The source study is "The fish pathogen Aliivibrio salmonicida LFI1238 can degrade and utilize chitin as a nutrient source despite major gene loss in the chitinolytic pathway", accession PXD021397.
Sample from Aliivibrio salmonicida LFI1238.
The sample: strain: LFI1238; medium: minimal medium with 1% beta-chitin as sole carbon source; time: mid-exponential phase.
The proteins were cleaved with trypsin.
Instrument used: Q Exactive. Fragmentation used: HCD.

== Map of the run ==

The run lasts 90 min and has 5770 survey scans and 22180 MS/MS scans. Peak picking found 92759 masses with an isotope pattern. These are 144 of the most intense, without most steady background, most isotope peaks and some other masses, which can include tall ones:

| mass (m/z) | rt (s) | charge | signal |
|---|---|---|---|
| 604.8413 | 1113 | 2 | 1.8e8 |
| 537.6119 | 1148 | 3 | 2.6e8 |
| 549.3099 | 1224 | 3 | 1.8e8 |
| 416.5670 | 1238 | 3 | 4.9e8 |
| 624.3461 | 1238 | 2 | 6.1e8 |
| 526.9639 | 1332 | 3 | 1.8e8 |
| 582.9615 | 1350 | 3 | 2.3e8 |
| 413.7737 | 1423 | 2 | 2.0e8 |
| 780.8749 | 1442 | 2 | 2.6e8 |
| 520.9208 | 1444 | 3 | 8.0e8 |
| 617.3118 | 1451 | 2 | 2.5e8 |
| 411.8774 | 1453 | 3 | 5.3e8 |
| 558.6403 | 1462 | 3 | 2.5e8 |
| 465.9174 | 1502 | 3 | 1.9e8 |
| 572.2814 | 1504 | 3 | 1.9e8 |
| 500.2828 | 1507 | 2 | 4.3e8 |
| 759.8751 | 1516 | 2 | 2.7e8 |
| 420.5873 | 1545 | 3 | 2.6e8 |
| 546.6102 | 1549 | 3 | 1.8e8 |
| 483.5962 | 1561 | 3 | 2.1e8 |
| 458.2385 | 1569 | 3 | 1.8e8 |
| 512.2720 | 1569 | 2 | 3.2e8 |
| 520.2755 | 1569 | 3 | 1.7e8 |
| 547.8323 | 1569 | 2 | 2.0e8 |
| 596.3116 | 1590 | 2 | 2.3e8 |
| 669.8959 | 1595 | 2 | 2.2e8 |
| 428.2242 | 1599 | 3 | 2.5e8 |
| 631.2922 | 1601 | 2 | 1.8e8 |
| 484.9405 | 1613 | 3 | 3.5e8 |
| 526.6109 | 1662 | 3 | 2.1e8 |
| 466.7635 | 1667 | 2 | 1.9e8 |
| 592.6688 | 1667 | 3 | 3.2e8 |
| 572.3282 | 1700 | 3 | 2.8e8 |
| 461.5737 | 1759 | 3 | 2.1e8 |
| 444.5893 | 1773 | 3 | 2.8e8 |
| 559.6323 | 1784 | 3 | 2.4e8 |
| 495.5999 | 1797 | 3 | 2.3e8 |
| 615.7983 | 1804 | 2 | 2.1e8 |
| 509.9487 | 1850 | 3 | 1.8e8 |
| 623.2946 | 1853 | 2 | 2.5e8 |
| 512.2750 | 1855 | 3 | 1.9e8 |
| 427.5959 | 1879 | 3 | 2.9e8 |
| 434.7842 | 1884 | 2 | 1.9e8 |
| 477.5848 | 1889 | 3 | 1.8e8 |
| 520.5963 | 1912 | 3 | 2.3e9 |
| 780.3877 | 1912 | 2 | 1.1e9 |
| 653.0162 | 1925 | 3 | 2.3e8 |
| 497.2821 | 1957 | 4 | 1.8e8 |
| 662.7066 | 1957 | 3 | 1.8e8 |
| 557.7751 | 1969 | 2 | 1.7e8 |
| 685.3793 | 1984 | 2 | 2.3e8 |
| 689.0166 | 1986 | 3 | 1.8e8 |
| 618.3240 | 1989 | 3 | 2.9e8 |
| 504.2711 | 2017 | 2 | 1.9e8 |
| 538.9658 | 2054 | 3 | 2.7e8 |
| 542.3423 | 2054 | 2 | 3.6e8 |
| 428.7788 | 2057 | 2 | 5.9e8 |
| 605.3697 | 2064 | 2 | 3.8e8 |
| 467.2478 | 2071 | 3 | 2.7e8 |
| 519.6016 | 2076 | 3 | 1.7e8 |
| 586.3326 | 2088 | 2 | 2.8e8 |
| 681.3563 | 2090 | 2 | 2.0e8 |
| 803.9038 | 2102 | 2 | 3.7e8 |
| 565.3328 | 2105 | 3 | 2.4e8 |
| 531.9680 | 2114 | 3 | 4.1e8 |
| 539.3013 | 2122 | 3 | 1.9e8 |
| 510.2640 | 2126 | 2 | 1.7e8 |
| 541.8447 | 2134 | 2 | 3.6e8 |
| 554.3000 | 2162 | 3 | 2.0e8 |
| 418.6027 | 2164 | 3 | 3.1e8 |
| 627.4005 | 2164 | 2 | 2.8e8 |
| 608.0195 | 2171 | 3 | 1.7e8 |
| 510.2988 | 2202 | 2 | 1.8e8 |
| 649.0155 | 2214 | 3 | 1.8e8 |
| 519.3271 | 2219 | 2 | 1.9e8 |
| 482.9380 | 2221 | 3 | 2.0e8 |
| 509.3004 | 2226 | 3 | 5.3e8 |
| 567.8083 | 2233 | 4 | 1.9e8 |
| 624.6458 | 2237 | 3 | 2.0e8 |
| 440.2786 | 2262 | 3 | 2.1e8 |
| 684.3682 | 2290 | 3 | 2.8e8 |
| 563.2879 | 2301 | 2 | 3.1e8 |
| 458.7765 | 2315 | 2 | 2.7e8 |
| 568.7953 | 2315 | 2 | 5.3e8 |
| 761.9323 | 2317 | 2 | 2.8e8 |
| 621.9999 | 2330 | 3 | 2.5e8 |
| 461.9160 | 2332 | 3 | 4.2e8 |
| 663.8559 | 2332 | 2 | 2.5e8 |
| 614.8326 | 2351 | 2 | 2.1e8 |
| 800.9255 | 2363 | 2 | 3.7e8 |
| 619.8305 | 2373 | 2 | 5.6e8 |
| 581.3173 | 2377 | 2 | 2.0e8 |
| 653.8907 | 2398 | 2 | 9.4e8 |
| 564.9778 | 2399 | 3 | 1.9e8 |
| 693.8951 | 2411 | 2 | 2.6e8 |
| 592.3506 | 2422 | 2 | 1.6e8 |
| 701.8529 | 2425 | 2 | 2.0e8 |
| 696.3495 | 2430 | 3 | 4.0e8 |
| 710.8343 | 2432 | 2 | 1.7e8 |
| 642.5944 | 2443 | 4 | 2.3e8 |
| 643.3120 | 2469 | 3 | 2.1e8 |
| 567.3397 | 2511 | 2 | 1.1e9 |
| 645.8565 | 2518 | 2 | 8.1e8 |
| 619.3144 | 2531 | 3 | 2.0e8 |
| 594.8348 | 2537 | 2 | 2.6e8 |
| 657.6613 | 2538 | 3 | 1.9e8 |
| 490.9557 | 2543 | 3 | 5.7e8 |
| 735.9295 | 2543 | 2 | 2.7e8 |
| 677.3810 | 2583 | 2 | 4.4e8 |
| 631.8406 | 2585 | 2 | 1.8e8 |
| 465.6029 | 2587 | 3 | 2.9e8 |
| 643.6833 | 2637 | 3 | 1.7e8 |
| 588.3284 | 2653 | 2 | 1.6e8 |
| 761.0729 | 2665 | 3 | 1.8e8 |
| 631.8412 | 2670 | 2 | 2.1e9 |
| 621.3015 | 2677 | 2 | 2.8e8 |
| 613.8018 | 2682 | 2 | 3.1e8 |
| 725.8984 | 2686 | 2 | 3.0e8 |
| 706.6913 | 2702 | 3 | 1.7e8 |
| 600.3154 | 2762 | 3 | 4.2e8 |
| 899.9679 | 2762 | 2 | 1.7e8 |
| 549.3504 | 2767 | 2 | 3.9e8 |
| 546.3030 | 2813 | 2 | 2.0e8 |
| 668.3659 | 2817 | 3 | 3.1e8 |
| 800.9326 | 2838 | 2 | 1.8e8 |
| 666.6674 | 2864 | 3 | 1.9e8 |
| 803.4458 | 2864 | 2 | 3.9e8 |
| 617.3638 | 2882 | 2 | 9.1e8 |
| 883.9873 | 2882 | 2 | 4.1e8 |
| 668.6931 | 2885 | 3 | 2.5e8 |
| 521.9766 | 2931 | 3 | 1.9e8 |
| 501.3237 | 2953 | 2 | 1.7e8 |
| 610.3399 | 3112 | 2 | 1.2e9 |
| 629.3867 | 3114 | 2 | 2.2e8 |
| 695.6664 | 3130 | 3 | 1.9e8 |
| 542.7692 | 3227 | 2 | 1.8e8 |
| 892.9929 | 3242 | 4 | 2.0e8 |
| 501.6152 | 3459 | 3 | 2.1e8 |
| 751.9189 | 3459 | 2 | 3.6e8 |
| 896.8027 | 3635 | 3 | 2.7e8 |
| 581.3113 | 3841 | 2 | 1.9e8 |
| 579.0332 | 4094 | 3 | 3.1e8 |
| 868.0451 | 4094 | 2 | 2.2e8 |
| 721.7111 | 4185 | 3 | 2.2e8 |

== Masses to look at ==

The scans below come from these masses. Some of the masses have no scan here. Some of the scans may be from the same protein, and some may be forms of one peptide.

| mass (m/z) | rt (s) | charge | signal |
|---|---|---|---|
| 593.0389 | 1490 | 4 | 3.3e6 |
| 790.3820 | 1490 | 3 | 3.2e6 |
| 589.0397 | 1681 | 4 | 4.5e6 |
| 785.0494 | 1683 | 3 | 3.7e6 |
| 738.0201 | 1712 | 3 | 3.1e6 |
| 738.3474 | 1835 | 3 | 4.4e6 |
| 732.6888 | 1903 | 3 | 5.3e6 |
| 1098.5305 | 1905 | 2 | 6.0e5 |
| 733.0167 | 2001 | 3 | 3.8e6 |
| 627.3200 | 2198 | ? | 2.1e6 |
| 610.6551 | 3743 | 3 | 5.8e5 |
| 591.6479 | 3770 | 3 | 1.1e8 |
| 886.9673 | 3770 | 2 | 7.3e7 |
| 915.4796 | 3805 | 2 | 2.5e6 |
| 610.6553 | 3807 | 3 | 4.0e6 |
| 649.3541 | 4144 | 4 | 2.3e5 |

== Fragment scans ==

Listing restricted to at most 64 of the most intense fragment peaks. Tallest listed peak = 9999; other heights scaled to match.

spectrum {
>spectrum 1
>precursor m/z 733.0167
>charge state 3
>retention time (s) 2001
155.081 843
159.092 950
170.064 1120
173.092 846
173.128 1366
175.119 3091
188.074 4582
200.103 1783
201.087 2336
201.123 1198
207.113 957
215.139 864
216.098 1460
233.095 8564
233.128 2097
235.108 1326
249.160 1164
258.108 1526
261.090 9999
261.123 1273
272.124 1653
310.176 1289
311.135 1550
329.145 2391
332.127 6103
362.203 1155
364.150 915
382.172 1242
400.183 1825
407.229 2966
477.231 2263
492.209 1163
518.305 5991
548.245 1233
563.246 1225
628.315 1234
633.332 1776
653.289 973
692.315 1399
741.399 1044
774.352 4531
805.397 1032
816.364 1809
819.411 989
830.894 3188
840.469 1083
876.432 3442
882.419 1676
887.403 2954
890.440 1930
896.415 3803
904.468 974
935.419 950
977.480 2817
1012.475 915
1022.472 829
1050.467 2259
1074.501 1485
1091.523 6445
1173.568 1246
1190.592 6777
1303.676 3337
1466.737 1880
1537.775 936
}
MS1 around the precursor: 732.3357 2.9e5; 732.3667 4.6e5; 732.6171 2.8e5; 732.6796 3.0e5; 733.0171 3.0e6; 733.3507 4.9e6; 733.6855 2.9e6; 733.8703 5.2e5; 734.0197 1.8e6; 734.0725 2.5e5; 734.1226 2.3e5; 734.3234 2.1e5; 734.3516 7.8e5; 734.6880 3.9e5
Sequences that fit:
- MEAAGAEAYIVNTGWN[Deamidated]GTGKR - 0.99
From: Phosphoenolpyruvate carboxykinase (ATP) (pckA, B6EGP7)
Ions assigned: b2 (261.090) | a2 (233.095) | y11 (1190.592) | y10 (1091.523) | b3 (332.127) | y5 (518.305) | y8 (876.432) | y12 (1303.676) | y1 (175.119) | y9 (977.480) | internal EAAG (329.145) | internal EA (201.087) | internal EAYI (477.231) | y13 (1466.737) | internal AAG (200.103) | y6 (633.332) | internal EAA (272.124) | internal GAE (258.108) | y10-NH3 (1074.501) | internal NT (216.098) | internal AY (235.108) | y11-NH3 (1173.568) | y7 (819.411) | internal AY-CO (207.113) | immonium W (159.092) | y14 (1537.775) | internal EAY (364.150) | internal EA-CO (173.092)

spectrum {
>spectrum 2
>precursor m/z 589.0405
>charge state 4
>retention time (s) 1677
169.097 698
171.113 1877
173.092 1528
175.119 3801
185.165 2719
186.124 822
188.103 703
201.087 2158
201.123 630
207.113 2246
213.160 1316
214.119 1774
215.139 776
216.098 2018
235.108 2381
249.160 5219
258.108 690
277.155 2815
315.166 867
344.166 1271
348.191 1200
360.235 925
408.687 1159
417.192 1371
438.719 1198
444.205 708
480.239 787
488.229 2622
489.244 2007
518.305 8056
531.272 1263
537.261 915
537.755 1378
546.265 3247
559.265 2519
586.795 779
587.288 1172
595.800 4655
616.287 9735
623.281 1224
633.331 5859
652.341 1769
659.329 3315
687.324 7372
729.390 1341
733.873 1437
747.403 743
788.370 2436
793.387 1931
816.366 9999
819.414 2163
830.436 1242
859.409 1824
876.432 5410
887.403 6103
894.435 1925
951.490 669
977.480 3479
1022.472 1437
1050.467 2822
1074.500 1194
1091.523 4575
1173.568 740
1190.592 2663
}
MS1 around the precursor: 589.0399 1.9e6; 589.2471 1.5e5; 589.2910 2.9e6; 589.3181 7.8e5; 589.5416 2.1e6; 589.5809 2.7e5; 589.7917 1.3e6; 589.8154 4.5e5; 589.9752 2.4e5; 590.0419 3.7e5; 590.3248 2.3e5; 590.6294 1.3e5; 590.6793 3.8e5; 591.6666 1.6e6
Against scan 1, the neutral mass is about 156.10 Da heavier. Recurring here: scan 1's y1, y5, y6, y7, y8, y9, y10 and y11. Moved by the same mass: that scan's b2 to 417.192 (b3 here), b3 to 488.229 (b4 here).
Sequences that fit:
- RMEAAGAEAYIVNTGWN[Deamidated]GTGKR - 0.99
From: Phosphoenolpyruvate carboxykinase (ATP) (pckA, B6EGP7)
Ions assigned: b8 (816.366) | b6 (616.287) | y5 (518.305) | b7 (687.324) | b9 (887.403) | y6 (633.331) | y8 (876.432) | internal YI-CO (249.160) | y11²⁺ (595.800) | y10 (1091.523) | y1 (175.119) | y9 (977.480) | a7 (659.329) | y10²⁺ (546.265) | b10 (1050.467) | internal YI (277.155) | internal IV-CO (185.165) | y11 (1190.592) | b4 (488.229) | b5 (559.265) | a8 (788.370) | internal AY (235.108) | internal AY-CO (207.113) | y7 (819.414) | internal EA (201.087) | internal NT (216.098) | y9²⁺ (489.244) | y8-NH3 (859.409) | internal VN (214.119) | y12²⁺ (652.341) | internal EA-CO (173.092) | y13²⁺ (733.873) | a10 (1022.472) | y10-NH3²⁺ (537.755) | b3 (417.192) | internal IV (213.160) | b7²⁺ (344.166) | a5 (531.272) | internal AYI (348.191) | y8²⁺ (438.719) | y10-NH3 (1074.500) | y11-NH3²⁺ (587.288) | b8²⁺ (408.687) | y3 (360.235) | y10-H2O²⁺ (537.261) | internal VNT (315.166) | internal GK (186.124) | y9-H2O²⁺ (480.239) | y11-H2O²⁺ (586.795) | y11-NH3 (1173.568) | b9²⁺ (444.205) | internal NT-CO (188.103) | internal GAE (258.108)

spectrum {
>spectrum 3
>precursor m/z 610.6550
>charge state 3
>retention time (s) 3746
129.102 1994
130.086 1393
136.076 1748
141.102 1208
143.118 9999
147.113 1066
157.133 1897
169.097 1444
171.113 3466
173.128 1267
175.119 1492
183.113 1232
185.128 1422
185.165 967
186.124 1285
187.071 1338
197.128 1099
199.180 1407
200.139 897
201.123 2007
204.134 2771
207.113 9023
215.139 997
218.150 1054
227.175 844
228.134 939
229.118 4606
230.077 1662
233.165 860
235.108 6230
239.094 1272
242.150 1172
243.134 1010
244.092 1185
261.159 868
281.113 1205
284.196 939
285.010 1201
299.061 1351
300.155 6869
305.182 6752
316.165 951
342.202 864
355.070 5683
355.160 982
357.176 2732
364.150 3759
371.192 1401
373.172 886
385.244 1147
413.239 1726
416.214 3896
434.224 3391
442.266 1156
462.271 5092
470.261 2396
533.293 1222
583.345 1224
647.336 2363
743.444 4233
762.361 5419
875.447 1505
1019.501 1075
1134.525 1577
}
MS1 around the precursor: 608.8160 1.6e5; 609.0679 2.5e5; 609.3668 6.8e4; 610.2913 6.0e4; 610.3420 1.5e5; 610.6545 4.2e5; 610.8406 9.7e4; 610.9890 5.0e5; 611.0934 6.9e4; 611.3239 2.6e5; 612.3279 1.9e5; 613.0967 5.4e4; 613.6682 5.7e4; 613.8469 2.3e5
Sequences that fit:
- GIIDAILDGSIDNVETK[Carbamidomethyl] - 0.55
- GIIDAILDGSIDNVE[Carbamidomethyl]TK - 0.05
- something unlisted - 0.40
From: Phosphoenolpyruvate carboxykinase (ATP) (pckA, B6EGP7), if the peptide is right
Ions assigned under the best match: a2 (143.118) | internal IDA (300.155) | y2 (305.182) | y6 (762.361) | y3-H2O (416.214) | b2 (171.113) | y3 (434.224) | y1 (204.134) | b5 (470.261) | y5 (647.336) | internal IIDA (413.239) | y10 (1134.525) | y7 (875.447) | y1-H2O (186.124) | b6 (583.345) | y4 (533.293) | a5 (442.266) | y9 (1019.501) | b3 (284.196) | y6-NH3²⁺ (373.172) | internal IID (342.202)

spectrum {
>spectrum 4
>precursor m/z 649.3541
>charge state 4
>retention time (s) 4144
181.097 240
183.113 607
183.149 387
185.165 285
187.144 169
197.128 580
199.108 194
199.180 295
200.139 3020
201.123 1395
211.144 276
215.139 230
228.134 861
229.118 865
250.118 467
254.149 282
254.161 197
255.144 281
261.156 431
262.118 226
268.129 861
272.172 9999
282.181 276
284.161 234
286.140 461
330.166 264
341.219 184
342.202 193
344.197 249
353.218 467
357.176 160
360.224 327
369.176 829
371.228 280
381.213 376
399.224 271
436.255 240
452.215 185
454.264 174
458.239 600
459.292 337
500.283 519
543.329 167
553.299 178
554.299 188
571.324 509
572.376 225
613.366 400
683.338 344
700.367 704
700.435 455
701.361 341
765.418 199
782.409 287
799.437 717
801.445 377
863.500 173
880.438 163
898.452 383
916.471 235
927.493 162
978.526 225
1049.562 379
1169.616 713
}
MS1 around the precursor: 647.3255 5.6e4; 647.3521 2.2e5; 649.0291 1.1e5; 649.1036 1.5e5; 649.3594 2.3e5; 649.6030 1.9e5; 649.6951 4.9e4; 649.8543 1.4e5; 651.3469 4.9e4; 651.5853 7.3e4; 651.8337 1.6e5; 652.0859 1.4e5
Sequences that fit:
- NIPVFNLEVPTSLPGVDTSILDPR selected as M+1 - 0.85
- something unlisted - 0.15
From: Phosphoenolpyruvate carboxykinase (ATP) (pckA, B6EGP7)
Ions assigned: y2 (272.172) | a2 (200.139) | internal SL (201.123) | internal EV (229.118) | b2 (228.134) | internal PTS-H2O (268.129) | internal PGVD (369.176) | y11 (1169.616) | internal PVFNLE (700.367) | internal SL-H2O (183.113) | internal PVFN (458.239) | internal PV (197.128) | y4 (500.283) | b5 (571.324) | internal PTS (286.140) | y5 (613.366) | internal IP-CO (183.149) | y7 (801.445) | internal PGV (254.149) | y2-NH3 (255.144) | internal IP (211.144) | internal PTSL (399.224) | internal PVF (344.197) | internal PT-H2O (181.097) | y8 (916.471) | internal FN (262.118) | y2-H2O (254.161) | internal PT (199.108) | internal LEV (342.202) | b5-NH3 (554.299) | internal PTSLPG (553.299) | a5 (543.329) | b8 (927.493) | internal NLE (357.176)

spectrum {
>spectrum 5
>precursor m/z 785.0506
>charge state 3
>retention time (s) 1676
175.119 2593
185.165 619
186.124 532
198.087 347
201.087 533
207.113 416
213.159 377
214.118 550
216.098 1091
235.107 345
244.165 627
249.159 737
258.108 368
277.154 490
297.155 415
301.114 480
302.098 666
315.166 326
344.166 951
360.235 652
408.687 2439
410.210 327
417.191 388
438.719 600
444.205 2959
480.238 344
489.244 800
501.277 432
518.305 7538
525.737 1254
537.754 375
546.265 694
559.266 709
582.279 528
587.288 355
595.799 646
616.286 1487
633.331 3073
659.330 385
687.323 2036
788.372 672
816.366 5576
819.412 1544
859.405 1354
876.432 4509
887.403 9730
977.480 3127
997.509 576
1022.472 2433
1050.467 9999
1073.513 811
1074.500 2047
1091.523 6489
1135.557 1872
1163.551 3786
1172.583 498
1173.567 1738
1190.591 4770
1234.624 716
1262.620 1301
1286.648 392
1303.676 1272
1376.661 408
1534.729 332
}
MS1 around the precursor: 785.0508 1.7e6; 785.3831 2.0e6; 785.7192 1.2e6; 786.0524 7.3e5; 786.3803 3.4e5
Same neutral mass as scan 2, in a different charge state and at about the same time. Shared peaks include that scan's y8, y8²⁺, y9, y9²⁺, y10, y10²⁺, y11 and y11²⁺.
Sequences that fit:
- RMEAAGAEAYIVNTGWN[Deamidated]GTGKR - 0.99
From: Phosphoenolpyruvate carboxykinase (ATP) (pckA, B6EGP7)
Ions assigned: b10 (1050.467) | b9 (887.403) | y5 (518.305) | y10 (1091.523) | b8 (816.366) | y11 (1190.591) | y8 (876.432) | b11 (1163.551) | y9 (977.480) | y6 (633.331) | b9²⁺ (444.205) | y1 (175.119) | b8²⁺ (408.687) | a10 (1022.472) | y10-NH3 (1074.500) | b7 (687.323) | a11 (1135.557) | y11-NH3 (1173.567) | y7 (819.412) | b6 (616.286) | y8-NH3 (859.405) | b12 (1262.620) | y12 (1303.676) | b10²⁺ (525.737) | internal NT (216.098) | b7²⁺ (344.166) | y10-H2O (1073.513) | y9²⁺ (489.244) | internal YI-CO (249.159) | a12 (1234.624) | b5 (559.266) | y10²⁺ (546.265) | a8 (788.372) | y3 (360.235) | y11²⁺ (595.799) | internal IV-CO (185.165) | y8²⁺ (438.719) | internal VN (214.118) | internal EA (201.087) | internal GK (186.124) | b11²⁺ (582.279) | y11-H2O (1172.583) | internal YI (277.154) | y5-NH3 (501.277) | internal AY-CO (207.113) | internal VNT-H2O (297.155) | b13 (1376.661) | y12-NH3 (1286.648) | b3 (417.191) | a7 (659.330) | internal IV (213.159) | y10-NH3²⁺ (537.754) | internal GAE (258.108) | y11-NH3²⁺ (587.288) | internal NT-H2O (198.087) | internal AY (235.107) | y9-H2O²⁺ (480.238) | b15 (1534.729) | y7²⁺ (410.210) | internal VNT (315.166)

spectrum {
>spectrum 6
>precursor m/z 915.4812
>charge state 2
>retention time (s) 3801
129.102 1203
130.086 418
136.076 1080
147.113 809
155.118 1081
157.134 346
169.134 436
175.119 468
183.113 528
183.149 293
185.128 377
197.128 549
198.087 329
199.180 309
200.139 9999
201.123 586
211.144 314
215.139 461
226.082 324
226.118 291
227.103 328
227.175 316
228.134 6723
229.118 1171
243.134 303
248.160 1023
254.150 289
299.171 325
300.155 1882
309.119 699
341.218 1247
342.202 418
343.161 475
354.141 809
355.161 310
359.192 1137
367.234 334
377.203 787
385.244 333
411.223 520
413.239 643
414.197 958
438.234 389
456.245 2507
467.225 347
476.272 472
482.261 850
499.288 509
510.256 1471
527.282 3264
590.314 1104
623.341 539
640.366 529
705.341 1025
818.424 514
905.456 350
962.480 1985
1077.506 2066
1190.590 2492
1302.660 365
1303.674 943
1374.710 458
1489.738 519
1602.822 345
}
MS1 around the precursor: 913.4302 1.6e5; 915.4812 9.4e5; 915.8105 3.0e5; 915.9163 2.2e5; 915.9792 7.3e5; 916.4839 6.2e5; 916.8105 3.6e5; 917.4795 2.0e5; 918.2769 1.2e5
Sequences that fit:
- [Carbamidomethyl]-GIIDAILDGSIDNVETK - 0.65
- something unlisted - 0.35
From: Phosphoenolpyruvate carboxykinase (ATP) (pckA, B6EGP7), if the peptide is right
Ions assigned: a2 (200.139) | b2 (228.134) | b5 (527.282) | b4 (456.245) | y11 (1190.590) | y10 (1077.506) | y9 (962.480) | internal IDA (300.155) | b3 (341.218) | y1-H2O (129.102) | internal ID (229.118) | y3-H2O (359.192) | y5 (590.314) | y6 (705.341) | y2 (248.160) | y12 (1303.674) | y1 (147.113) | y3 (377.203) | internal IIDA (413.239) | internal SI (201.123) | b6 (640.366) | internal SI-H2O (183.113) | y14 (1489.738) | y7 (818.424) | a5 (499.288) | internal IDN (343.161) | y4 (476.272) | y13 (1374.710) | y1-NH3 (130.086) | internal IID (342.202) | b4-H2O (438.234) | internal AI (185.128) | y8 (905.456) | internal AI-CO (157.134) | y15 (1602.822) | internal II (227.175) | internal II-CO (199.180)

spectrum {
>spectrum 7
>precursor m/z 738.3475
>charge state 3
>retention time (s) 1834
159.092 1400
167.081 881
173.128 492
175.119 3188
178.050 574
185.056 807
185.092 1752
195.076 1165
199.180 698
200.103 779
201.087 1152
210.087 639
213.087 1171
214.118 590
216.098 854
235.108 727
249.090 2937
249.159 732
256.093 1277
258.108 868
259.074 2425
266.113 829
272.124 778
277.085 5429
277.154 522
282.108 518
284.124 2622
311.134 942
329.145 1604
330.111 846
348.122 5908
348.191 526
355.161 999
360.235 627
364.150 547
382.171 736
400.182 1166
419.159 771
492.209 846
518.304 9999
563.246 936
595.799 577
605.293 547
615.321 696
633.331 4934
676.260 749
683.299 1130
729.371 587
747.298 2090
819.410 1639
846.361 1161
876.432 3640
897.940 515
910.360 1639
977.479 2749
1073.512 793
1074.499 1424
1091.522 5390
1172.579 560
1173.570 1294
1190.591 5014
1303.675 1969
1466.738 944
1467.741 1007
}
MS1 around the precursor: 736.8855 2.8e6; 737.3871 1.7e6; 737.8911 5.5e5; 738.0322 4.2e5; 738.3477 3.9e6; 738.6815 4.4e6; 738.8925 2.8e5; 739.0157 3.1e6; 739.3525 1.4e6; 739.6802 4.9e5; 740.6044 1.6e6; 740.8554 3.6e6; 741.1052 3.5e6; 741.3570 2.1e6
Against scan 1, this peptide measures about 15.99 Da heavier. Recurring here: scan 1's y6, y7, y8, y9, y10, y11, y12 and y13. Moved by the same mass: that scan's b2 to 277.085, b3 to 348.122.
Sequences that fit:
- M[Oxidation]EAAGAEAYIVNTGWN[Deamidated]GTGKR - 0.99
From: Phosphoenolpyruvate carboxykinase (ATP) (pckA, B6EGP7)
Ions assigned: y5 (518.304) | b3 (348.122) | b2 (277.085) | y10 (1091.522) | y11 (1190.591) | y6 (633.331) | y8 (876.432) | y1 (175.119) | a2 (249.090) | y9 (977.479) | b3-CH4SO (284.124) | b2-H2O (259.074) | b8 (747.298) | y12 (1303.675) | y7 (819.410) | b9 (910.360) | internal EAAG (329.145) | y10-NH3 (1074.499) | immonium W (159.092) | y11-NH3 (1173.570) | b2-CH4SO (213.087) | b9-CH4SO (846.361) | internal EA (201.087) | b8-CH4SO (683.299) | y13 13C (1467.741) | b4-CH4SO (355.161) | y13 (1466.738) | internal GAE (258.108) | internal NT (216.098) | b3-H2O (330.111) | y10-H2O (1073.512) | internal AAG (200.103) | internal EAA (272.124) | b4 (419.159) | b7 (676.260) | internal YI-CO (249.159) | internal AY (235.108) | y6-H2O (615.321) | y3 (360.235) | internal VN (214.118) | y11²⁺ (595.799) | y11-H2O (1172.579) | internal EAY (364.150) | internal AYI (348.191) | internal YI (277.154) | y17²⁺ (897.940)

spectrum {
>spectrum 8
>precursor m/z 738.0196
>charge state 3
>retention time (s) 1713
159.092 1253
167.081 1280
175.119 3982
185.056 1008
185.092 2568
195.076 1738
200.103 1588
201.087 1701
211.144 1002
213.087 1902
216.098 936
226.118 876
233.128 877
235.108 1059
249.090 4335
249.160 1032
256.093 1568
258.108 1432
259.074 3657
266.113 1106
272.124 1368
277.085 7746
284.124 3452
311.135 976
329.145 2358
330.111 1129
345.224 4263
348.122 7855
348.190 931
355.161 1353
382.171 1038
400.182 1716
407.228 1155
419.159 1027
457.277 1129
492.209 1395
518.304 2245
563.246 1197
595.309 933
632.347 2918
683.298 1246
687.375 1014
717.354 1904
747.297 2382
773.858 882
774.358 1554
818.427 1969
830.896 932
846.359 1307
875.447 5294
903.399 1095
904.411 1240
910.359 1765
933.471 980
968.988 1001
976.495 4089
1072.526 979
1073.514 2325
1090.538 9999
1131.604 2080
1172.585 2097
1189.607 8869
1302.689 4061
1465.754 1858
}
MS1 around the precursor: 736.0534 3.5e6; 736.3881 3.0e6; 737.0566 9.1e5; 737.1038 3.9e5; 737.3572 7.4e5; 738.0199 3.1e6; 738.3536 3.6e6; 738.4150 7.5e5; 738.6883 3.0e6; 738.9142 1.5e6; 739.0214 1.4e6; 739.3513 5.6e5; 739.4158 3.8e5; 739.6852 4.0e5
Relative to scan 7, this peptide measures about 0.98 Da lighter. Recurring here: scan 7's b2, b3, b4, b8, b9, y1 and y5. Shifted by that mass: scan 7's y6 to 632.347, y7 to 818.427, y8 to 875.447, y9 to 976.495, y10 to 1090.538.
Sequences that fit:
- M[Oxidation]EAAGAEAYIVNTGWNGTGKR - 0.99
From: Phosphoenolpyruvate carboxykinase (ATP) (pckA, B6EGP7)
Ions assigned: y10 (1090.538) | y11 (1189.607) | b3 (348.122) | b2 (277.085) | y8 (875.447) | a2 (249.090) | y9 (976.495) | y12 (1302.689) | y1 (175.119) | b2-H2O (259.074) | b3-CH4SO (284.124) | y6 (632.347) | b8 (747.297) | internal EAAG (329.145) | y10-NH3 (1073.514) | y5 (518.304) | y11-NH3 (1172.585) | y7 (818.427) | b2-CH4SO (213.087) | y13 (1465.754) | b9 (910.359) | internal EA (201.087) | internal AAG (200.103) | internal GAE (258.108) | internal EAA (272.124) | b4-CH4SO (355.161) | b9-CH4SO (846.359) | immonium W (159.092) | b8-CH4SO (683.298) | b3-H2O (330.111) | internal AY (235.108) | b4 (419.159) | y10-H2O (1072.526) | internal NT (216.098) | y11²⁺ (595.309) | internal AYI (348.190)

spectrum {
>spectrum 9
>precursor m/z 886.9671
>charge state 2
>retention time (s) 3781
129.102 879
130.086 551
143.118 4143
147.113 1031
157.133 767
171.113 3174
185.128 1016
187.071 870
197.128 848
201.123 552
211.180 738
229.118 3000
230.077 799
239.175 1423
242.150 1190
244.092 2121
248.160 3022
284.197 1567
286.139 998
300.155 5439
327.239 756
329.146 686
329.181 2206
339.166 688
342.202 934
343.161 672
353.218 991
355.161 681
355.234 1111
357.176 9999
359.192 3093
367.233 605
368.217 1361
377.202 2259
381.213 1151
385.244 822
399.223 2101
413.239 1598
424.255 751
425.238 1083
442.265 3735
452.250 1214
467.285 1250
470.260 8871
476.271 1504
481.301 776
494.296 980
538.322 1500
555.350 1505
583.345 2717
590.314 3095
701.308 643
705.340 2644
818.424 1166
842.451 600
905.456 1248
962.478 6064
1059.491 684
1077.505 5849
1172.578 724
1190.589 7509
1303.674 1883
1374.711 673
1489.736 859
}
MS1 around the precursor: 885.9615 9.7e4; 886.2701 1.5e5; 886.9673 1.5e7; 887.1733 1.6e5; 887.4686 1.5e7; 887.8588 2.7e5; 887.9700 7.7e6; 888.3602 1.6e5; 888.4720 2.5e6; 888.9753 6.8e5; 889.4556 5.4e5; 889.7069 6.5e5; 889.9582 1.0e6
Sequences that fit:
- GIIDAILDGSIDNVETK - 0.99
From: Phosphoenolpyruvate carboxykinase (ATP) (pckA, B6EGP7)
Ions assigned: b5 (470.260) | y11 (1190.589) | y9 (962.478) | y10 (1077.505) | internal IDA (300.155) | a2 (143.118) | a5 (442.265) | b2 (171.113) | y5 (590.314) | y3-H2O (359.192) | y2 (248.160) | internal ID (229.118) | b6 (583.345) | y6 (705.340) | y3 (377.202) | b4 (399.223) | y12 (1303.674) | internal IIDA (413.239) | b3 (284.197) | a6 (555.350) | y4 (476.271) | y8 (905.456) | b5-H2O (452.250) | y7 (818.424) | b4-H2O (381.213) | y1 (147.113) | internal AI (185.128) | internal LDG (286.139) | internal IID (342.202) | y1-H2O (129.102) | internal DA (187.071) | y14 (1489.736) | internal DN (230.077) | internal AI-CO (157.133) | y11-H2O (1172.578) | internal DNV (329.146) | y10-H2O (1059.491) | y13 (1374.711) | internal IDN (343.161) | internal SI (201.123) | y1-NH3 (130.086)

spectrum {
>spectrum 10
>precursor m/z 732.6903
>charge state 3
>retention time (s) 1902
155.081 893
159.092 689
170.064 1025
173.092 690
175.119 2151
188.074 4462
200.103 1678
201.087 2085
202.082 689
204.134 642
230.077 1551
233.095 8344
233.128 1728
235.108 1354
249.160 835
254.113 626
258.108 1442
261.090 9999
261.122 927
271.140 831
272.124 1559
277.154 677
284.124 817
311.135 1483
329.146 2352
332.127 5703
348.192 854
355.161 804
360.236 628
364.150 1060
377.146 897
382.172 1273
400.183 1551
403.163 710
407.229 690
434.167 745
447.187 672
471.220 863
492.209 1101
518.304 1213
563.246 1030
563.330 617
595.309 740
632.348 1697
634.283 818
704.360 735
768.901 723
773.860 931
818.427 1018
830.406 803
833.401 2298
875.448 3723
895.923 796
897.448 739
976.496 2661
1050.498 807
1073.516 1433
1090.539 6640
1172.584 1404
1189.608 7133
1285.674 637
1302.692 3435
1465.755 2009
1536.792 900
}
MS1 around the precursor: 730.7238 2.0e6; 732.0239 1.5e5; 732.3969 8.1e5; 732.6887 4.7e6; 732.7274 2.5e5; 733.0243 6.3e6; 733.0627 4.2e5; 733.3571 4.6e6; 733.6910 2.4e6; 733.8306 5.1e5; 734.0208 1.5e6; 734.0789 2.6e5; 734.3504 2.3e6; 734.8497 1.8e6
Against scan 1, the neutral mass is about 0.98 Da lighter. Shared peaks include that scan's b2, b3, y1 and y5. Shifted by that mass: scan 1's y6 to 632.348, y7 to 818.427, y8 to 875.448, y9 to 976.496, y10 to 1090.539.
Sequences that fit:
- MEAAGAEAYIVNTGWNGTGKR - 0.99
From: Phosphoenolpyruvate carboxykinase (ATP) (pckA, B6EGP7)
Ions assigned: b2 (261.090) | a2 (233.095) | y11 (1189.608) | y10 (1090.539) | b3 (332.127) | y8 (875.448) | y12 (1302.692) | y9 (976.496) | internal EAAG (329.146) | y1 (175.119) | internal EA (201.087) | y13 (1465.755) | y6 (632.348) | internal AAG (200.103) | internal EAA (272.124) | internal GAE (258.108) | y10-NH3 (1073.516) | y11-NH3 (1172.584) | internal AY (235.108) | y5 (518.304) | internal EAY (364.150) | y7 (818.427) | y14 (1536.792) | internal AYI (348.192) | internal YI-CO (249.160) | internal AAGA (271.140) | y11²⁺ (595.309) | y17²⁺ (897.448) | y14²⁺ (768.901) | b4 (403.163) | internal EA-CO (173.092) | immonium W (159.092) | internal YI (277.154) | y12-NH3 (1285.674) | y3 (360.236) | internal EAA-H2O (254.113)

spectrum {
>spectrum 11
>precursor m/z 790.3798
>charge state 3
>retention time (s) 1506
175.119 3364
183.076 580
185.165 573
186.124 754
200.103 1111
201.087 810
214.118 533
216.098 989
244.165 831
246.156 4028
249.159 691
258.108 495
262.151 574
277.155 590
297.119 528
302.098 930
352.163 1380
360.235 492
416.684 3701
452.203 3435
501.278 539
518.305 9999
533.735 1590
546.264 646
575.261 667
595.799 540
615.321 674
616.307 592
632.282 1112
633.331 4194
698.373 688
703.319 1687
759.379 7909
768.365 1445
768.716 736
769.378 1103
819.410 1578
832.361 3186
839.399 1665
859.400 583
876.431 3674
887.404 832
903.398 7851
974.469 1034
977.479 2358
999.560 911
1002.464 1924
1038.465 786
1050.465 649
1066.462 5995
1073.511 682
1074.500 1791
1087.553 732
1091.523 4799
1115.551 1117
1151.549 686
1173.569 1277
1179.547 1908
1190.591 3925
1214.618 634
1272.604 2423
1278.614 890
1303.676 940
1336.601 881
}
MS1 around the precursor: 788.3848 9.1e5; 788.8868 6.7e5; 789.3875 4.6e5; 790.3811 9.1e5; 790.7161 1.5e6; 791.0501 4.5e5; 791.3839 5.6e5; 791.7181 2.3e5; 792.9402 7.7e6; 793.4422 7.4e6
Compared with scan 2, the neutral mass is about 15.98 Da heavier. Shared peaks include that scan's y6, y7, y8, y9, y10, y10²⁺, y11 and y11²⁺. Shifted by that mass, divided by the ion's charge: that scan's b5 to 575.261, b6 to 632.282, b7 to 703.319, b7²⁺ to 352.163, b8 to 832.361.
Sequences that fit:
- RM[Oxidation]EAAGAEAYIVNTGWN[Deamidated]GTGKR - 0.99
From: Phosphoenolpyruvate carboxykinase (ATP) (pckA, B6EGP7)
Ions assigned: y5 (518.305) | b9 (903.398) | b10 (1066.462) | y10 (1091.523) | y6 (633.331) | y11 (1190.591) | b8²⁺ (416.684) | y8 (876.431) | b9²⁺ (452.203) | y1 (175.119) | b8 (832.361) | y9 (977.479) | b10-CH4SO (1002.464) | b11 (1179.547) | y10-NH3 (1074.500) | b7 (703.319) | b9-CH4SO (839.399) | b10²⁺ (533.735) | y7 (819.410) | b8-CH4SO (768.365) | b7²⁺ (352.163) | y11-NH3 (1173.569) | b11-CH4SO (1115.551) | b6 (632.282) | internal AAG (200.103) | internal NT (216.098) | y12 (1303.676) | b12 (1278.614) | internal EA (201.087) | a10 (1038.465) | internal GK (186.124) | internal YI-CO (249.159) | a11 (1151.549) | y10-H2O (1073.511) | y6-H2O (615.321) | b5 (575.261) | y10²⁺ (546.264) | b12-CH4SO (1214.618) | y6-NH3 (616.307) | internal YI (277.155) | y8-NH3 (859.400) | internal EA-H2O (183.076) | y11²⁺ (595.799) | y5-NH3 (501.278) | internal VN (214.118) | internal GAE (258.108) | y3 (360.235)

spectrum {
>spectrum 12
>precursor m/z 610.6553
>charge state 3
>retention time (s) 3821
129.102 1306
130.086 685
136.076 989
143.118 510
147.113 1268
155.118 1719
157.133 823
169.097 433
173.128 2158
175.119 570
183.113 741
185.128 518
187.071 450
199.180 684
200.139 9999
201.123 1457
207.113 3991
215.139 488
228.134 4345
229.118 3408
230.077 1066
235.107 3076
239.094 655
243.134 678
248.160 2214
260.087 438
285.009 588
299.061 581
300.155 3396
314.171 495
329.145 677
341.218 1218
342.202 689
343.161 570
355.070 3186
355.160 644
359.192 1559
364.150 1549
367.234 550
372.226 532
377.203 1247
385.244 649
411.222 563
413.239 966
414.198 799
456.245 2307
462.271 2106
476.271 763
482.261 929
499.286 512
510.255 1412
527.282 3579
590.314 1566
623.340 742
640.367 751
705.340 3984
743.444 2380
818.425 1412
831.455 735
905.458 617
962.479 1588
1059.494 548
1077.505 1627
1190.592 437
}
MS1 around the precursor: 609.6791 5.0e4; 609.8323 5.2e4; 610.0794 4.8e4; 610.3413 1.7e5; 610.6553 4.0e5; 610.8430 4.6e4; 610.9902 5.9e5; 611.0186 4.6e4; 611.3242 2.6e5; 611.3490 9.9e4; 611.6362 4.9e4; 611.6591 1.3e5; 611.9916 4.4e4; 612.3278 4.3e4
Against scan 9, the neutral mass is about 57.02 Da heavier. Recurring here: that scan's y4, y5, y6, y7, y8, y9, y10 and y11. Shifted by that mass: that scan's b2 to 228.134, b3 to 341.218, b4 to 456.245, b5 to 527.282, b6 to 640.367.
Sequences that fit:
- [Carbamidomethyl]-GIIDAILDGSIDNVETK - 0.70
- something unlisted - 0.30
From: Phosphoenolpyruvate carboxykinase (ATP) (pckA, B6EGP7), if the peptide is right
Ions assigned: a2 (200.139) | b2 (228.134) | y6 (705.340) | b5 (527.282) | internal ID (229.118) | internal IDA (300.155) | b4 (456.245) | y2 (248.160) | internal SI-CO (173.128) | y10 (1077.505) | y9 (962.479) | y5 (590.314) | y3-H2O (359.192) | internal SI (201.123) | y7 (818.425) | y1-H2O (129.102) | y1 (147.113) | y3 (377.203) | b3 (341.218) | internal DN (230.077) | internal IIDA (413.239) | internal AI-CO (157.133) | y4 (476.271) | b6 (640.367) | internal SI-H2O (183.113) | internal IID (342.202) | y1-NH3 (130.086) | internal DNV (329.145) | y8 (905.458) | internal IDN (343.161) | y10-H2O (1059.494) | internal AI (185.128) | a5 (499.286) | internal DA (187.071) | internal DGS (260.087) | y11 (1190.592)

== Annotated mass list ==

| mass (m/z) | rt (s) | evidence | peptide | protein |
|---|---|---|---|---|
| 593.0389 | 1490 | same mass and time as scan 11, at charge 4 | RM[Oxidation]EAAGAEAYIVNTGWN[Deamidated]GTGKR | pckA |
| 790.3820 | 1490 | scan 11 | RM[Oxidation]EAAGAEAYIVNTGWN[Deamidated]GTGKR | pckA |
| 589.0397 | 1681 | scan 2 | RMEAAGAEAYIVNTGWN[Deamidated]GTGKR | pckA |
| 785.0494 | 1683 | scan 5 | RMEAAGAEAYIVNTGWN[Deamidated]GTGKR | pckA |
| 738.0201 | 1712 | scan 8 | M[Oxidation]EAAGAEAYIVNTGWNGTGKR | pckA |
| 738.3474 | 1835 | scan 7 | M[Oxidation]EAAGAEAYIVNTGWN[Deamidated]GTGKR | pckA |
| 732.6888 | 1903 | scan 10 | MEAAGAEAYIVNTGWNGTGKR | pckA |
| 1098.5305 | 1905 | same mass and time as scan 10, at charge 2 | MEAAGAEAYIVNTGWNGTGKR | pckA |
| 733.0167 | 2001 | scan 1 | MEAAGAEAYIVNTGWN[Deamidated]GTGKR | pckA |
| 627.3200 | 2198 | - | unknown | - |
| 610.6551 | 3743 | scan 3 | GIIDAILDGSIDNVETK[Carbamidomethyl] (uncertain) | pckA, if the peptide is right |
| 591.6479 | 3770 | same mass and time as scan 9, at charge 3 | GIIDAILDGSIDNVETK | pckA |
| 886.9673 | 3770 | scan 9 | GIIDAILDGSIDNVETK | pckA |
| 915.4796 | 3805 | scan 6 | [Carbamidomethyl]-GIIDAILDGSIDNVETK (uncertain) | pckA, if the peptide is right |
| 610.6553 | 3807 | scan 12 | [Carbamidomethyl]-GIIDAILDGSIDNVETK (uncertain) | pckA, if the peptide is right |
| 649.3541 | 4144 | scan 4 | NIPVFNLEVPTSLPGVDTSILDPR selected as M+1 | pckA |

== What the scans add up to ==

- Scans 1, 2, 4, 5, 7, 8, 9, 10 and 11: 4 peptides of Phosphoenolpyruvate carboxykinase (ATP) (pckA, B6EGP7). These scans cover residues 428-449 and 457-497 of its 541 residues. Scans 3, 6 and 12 may belong here too.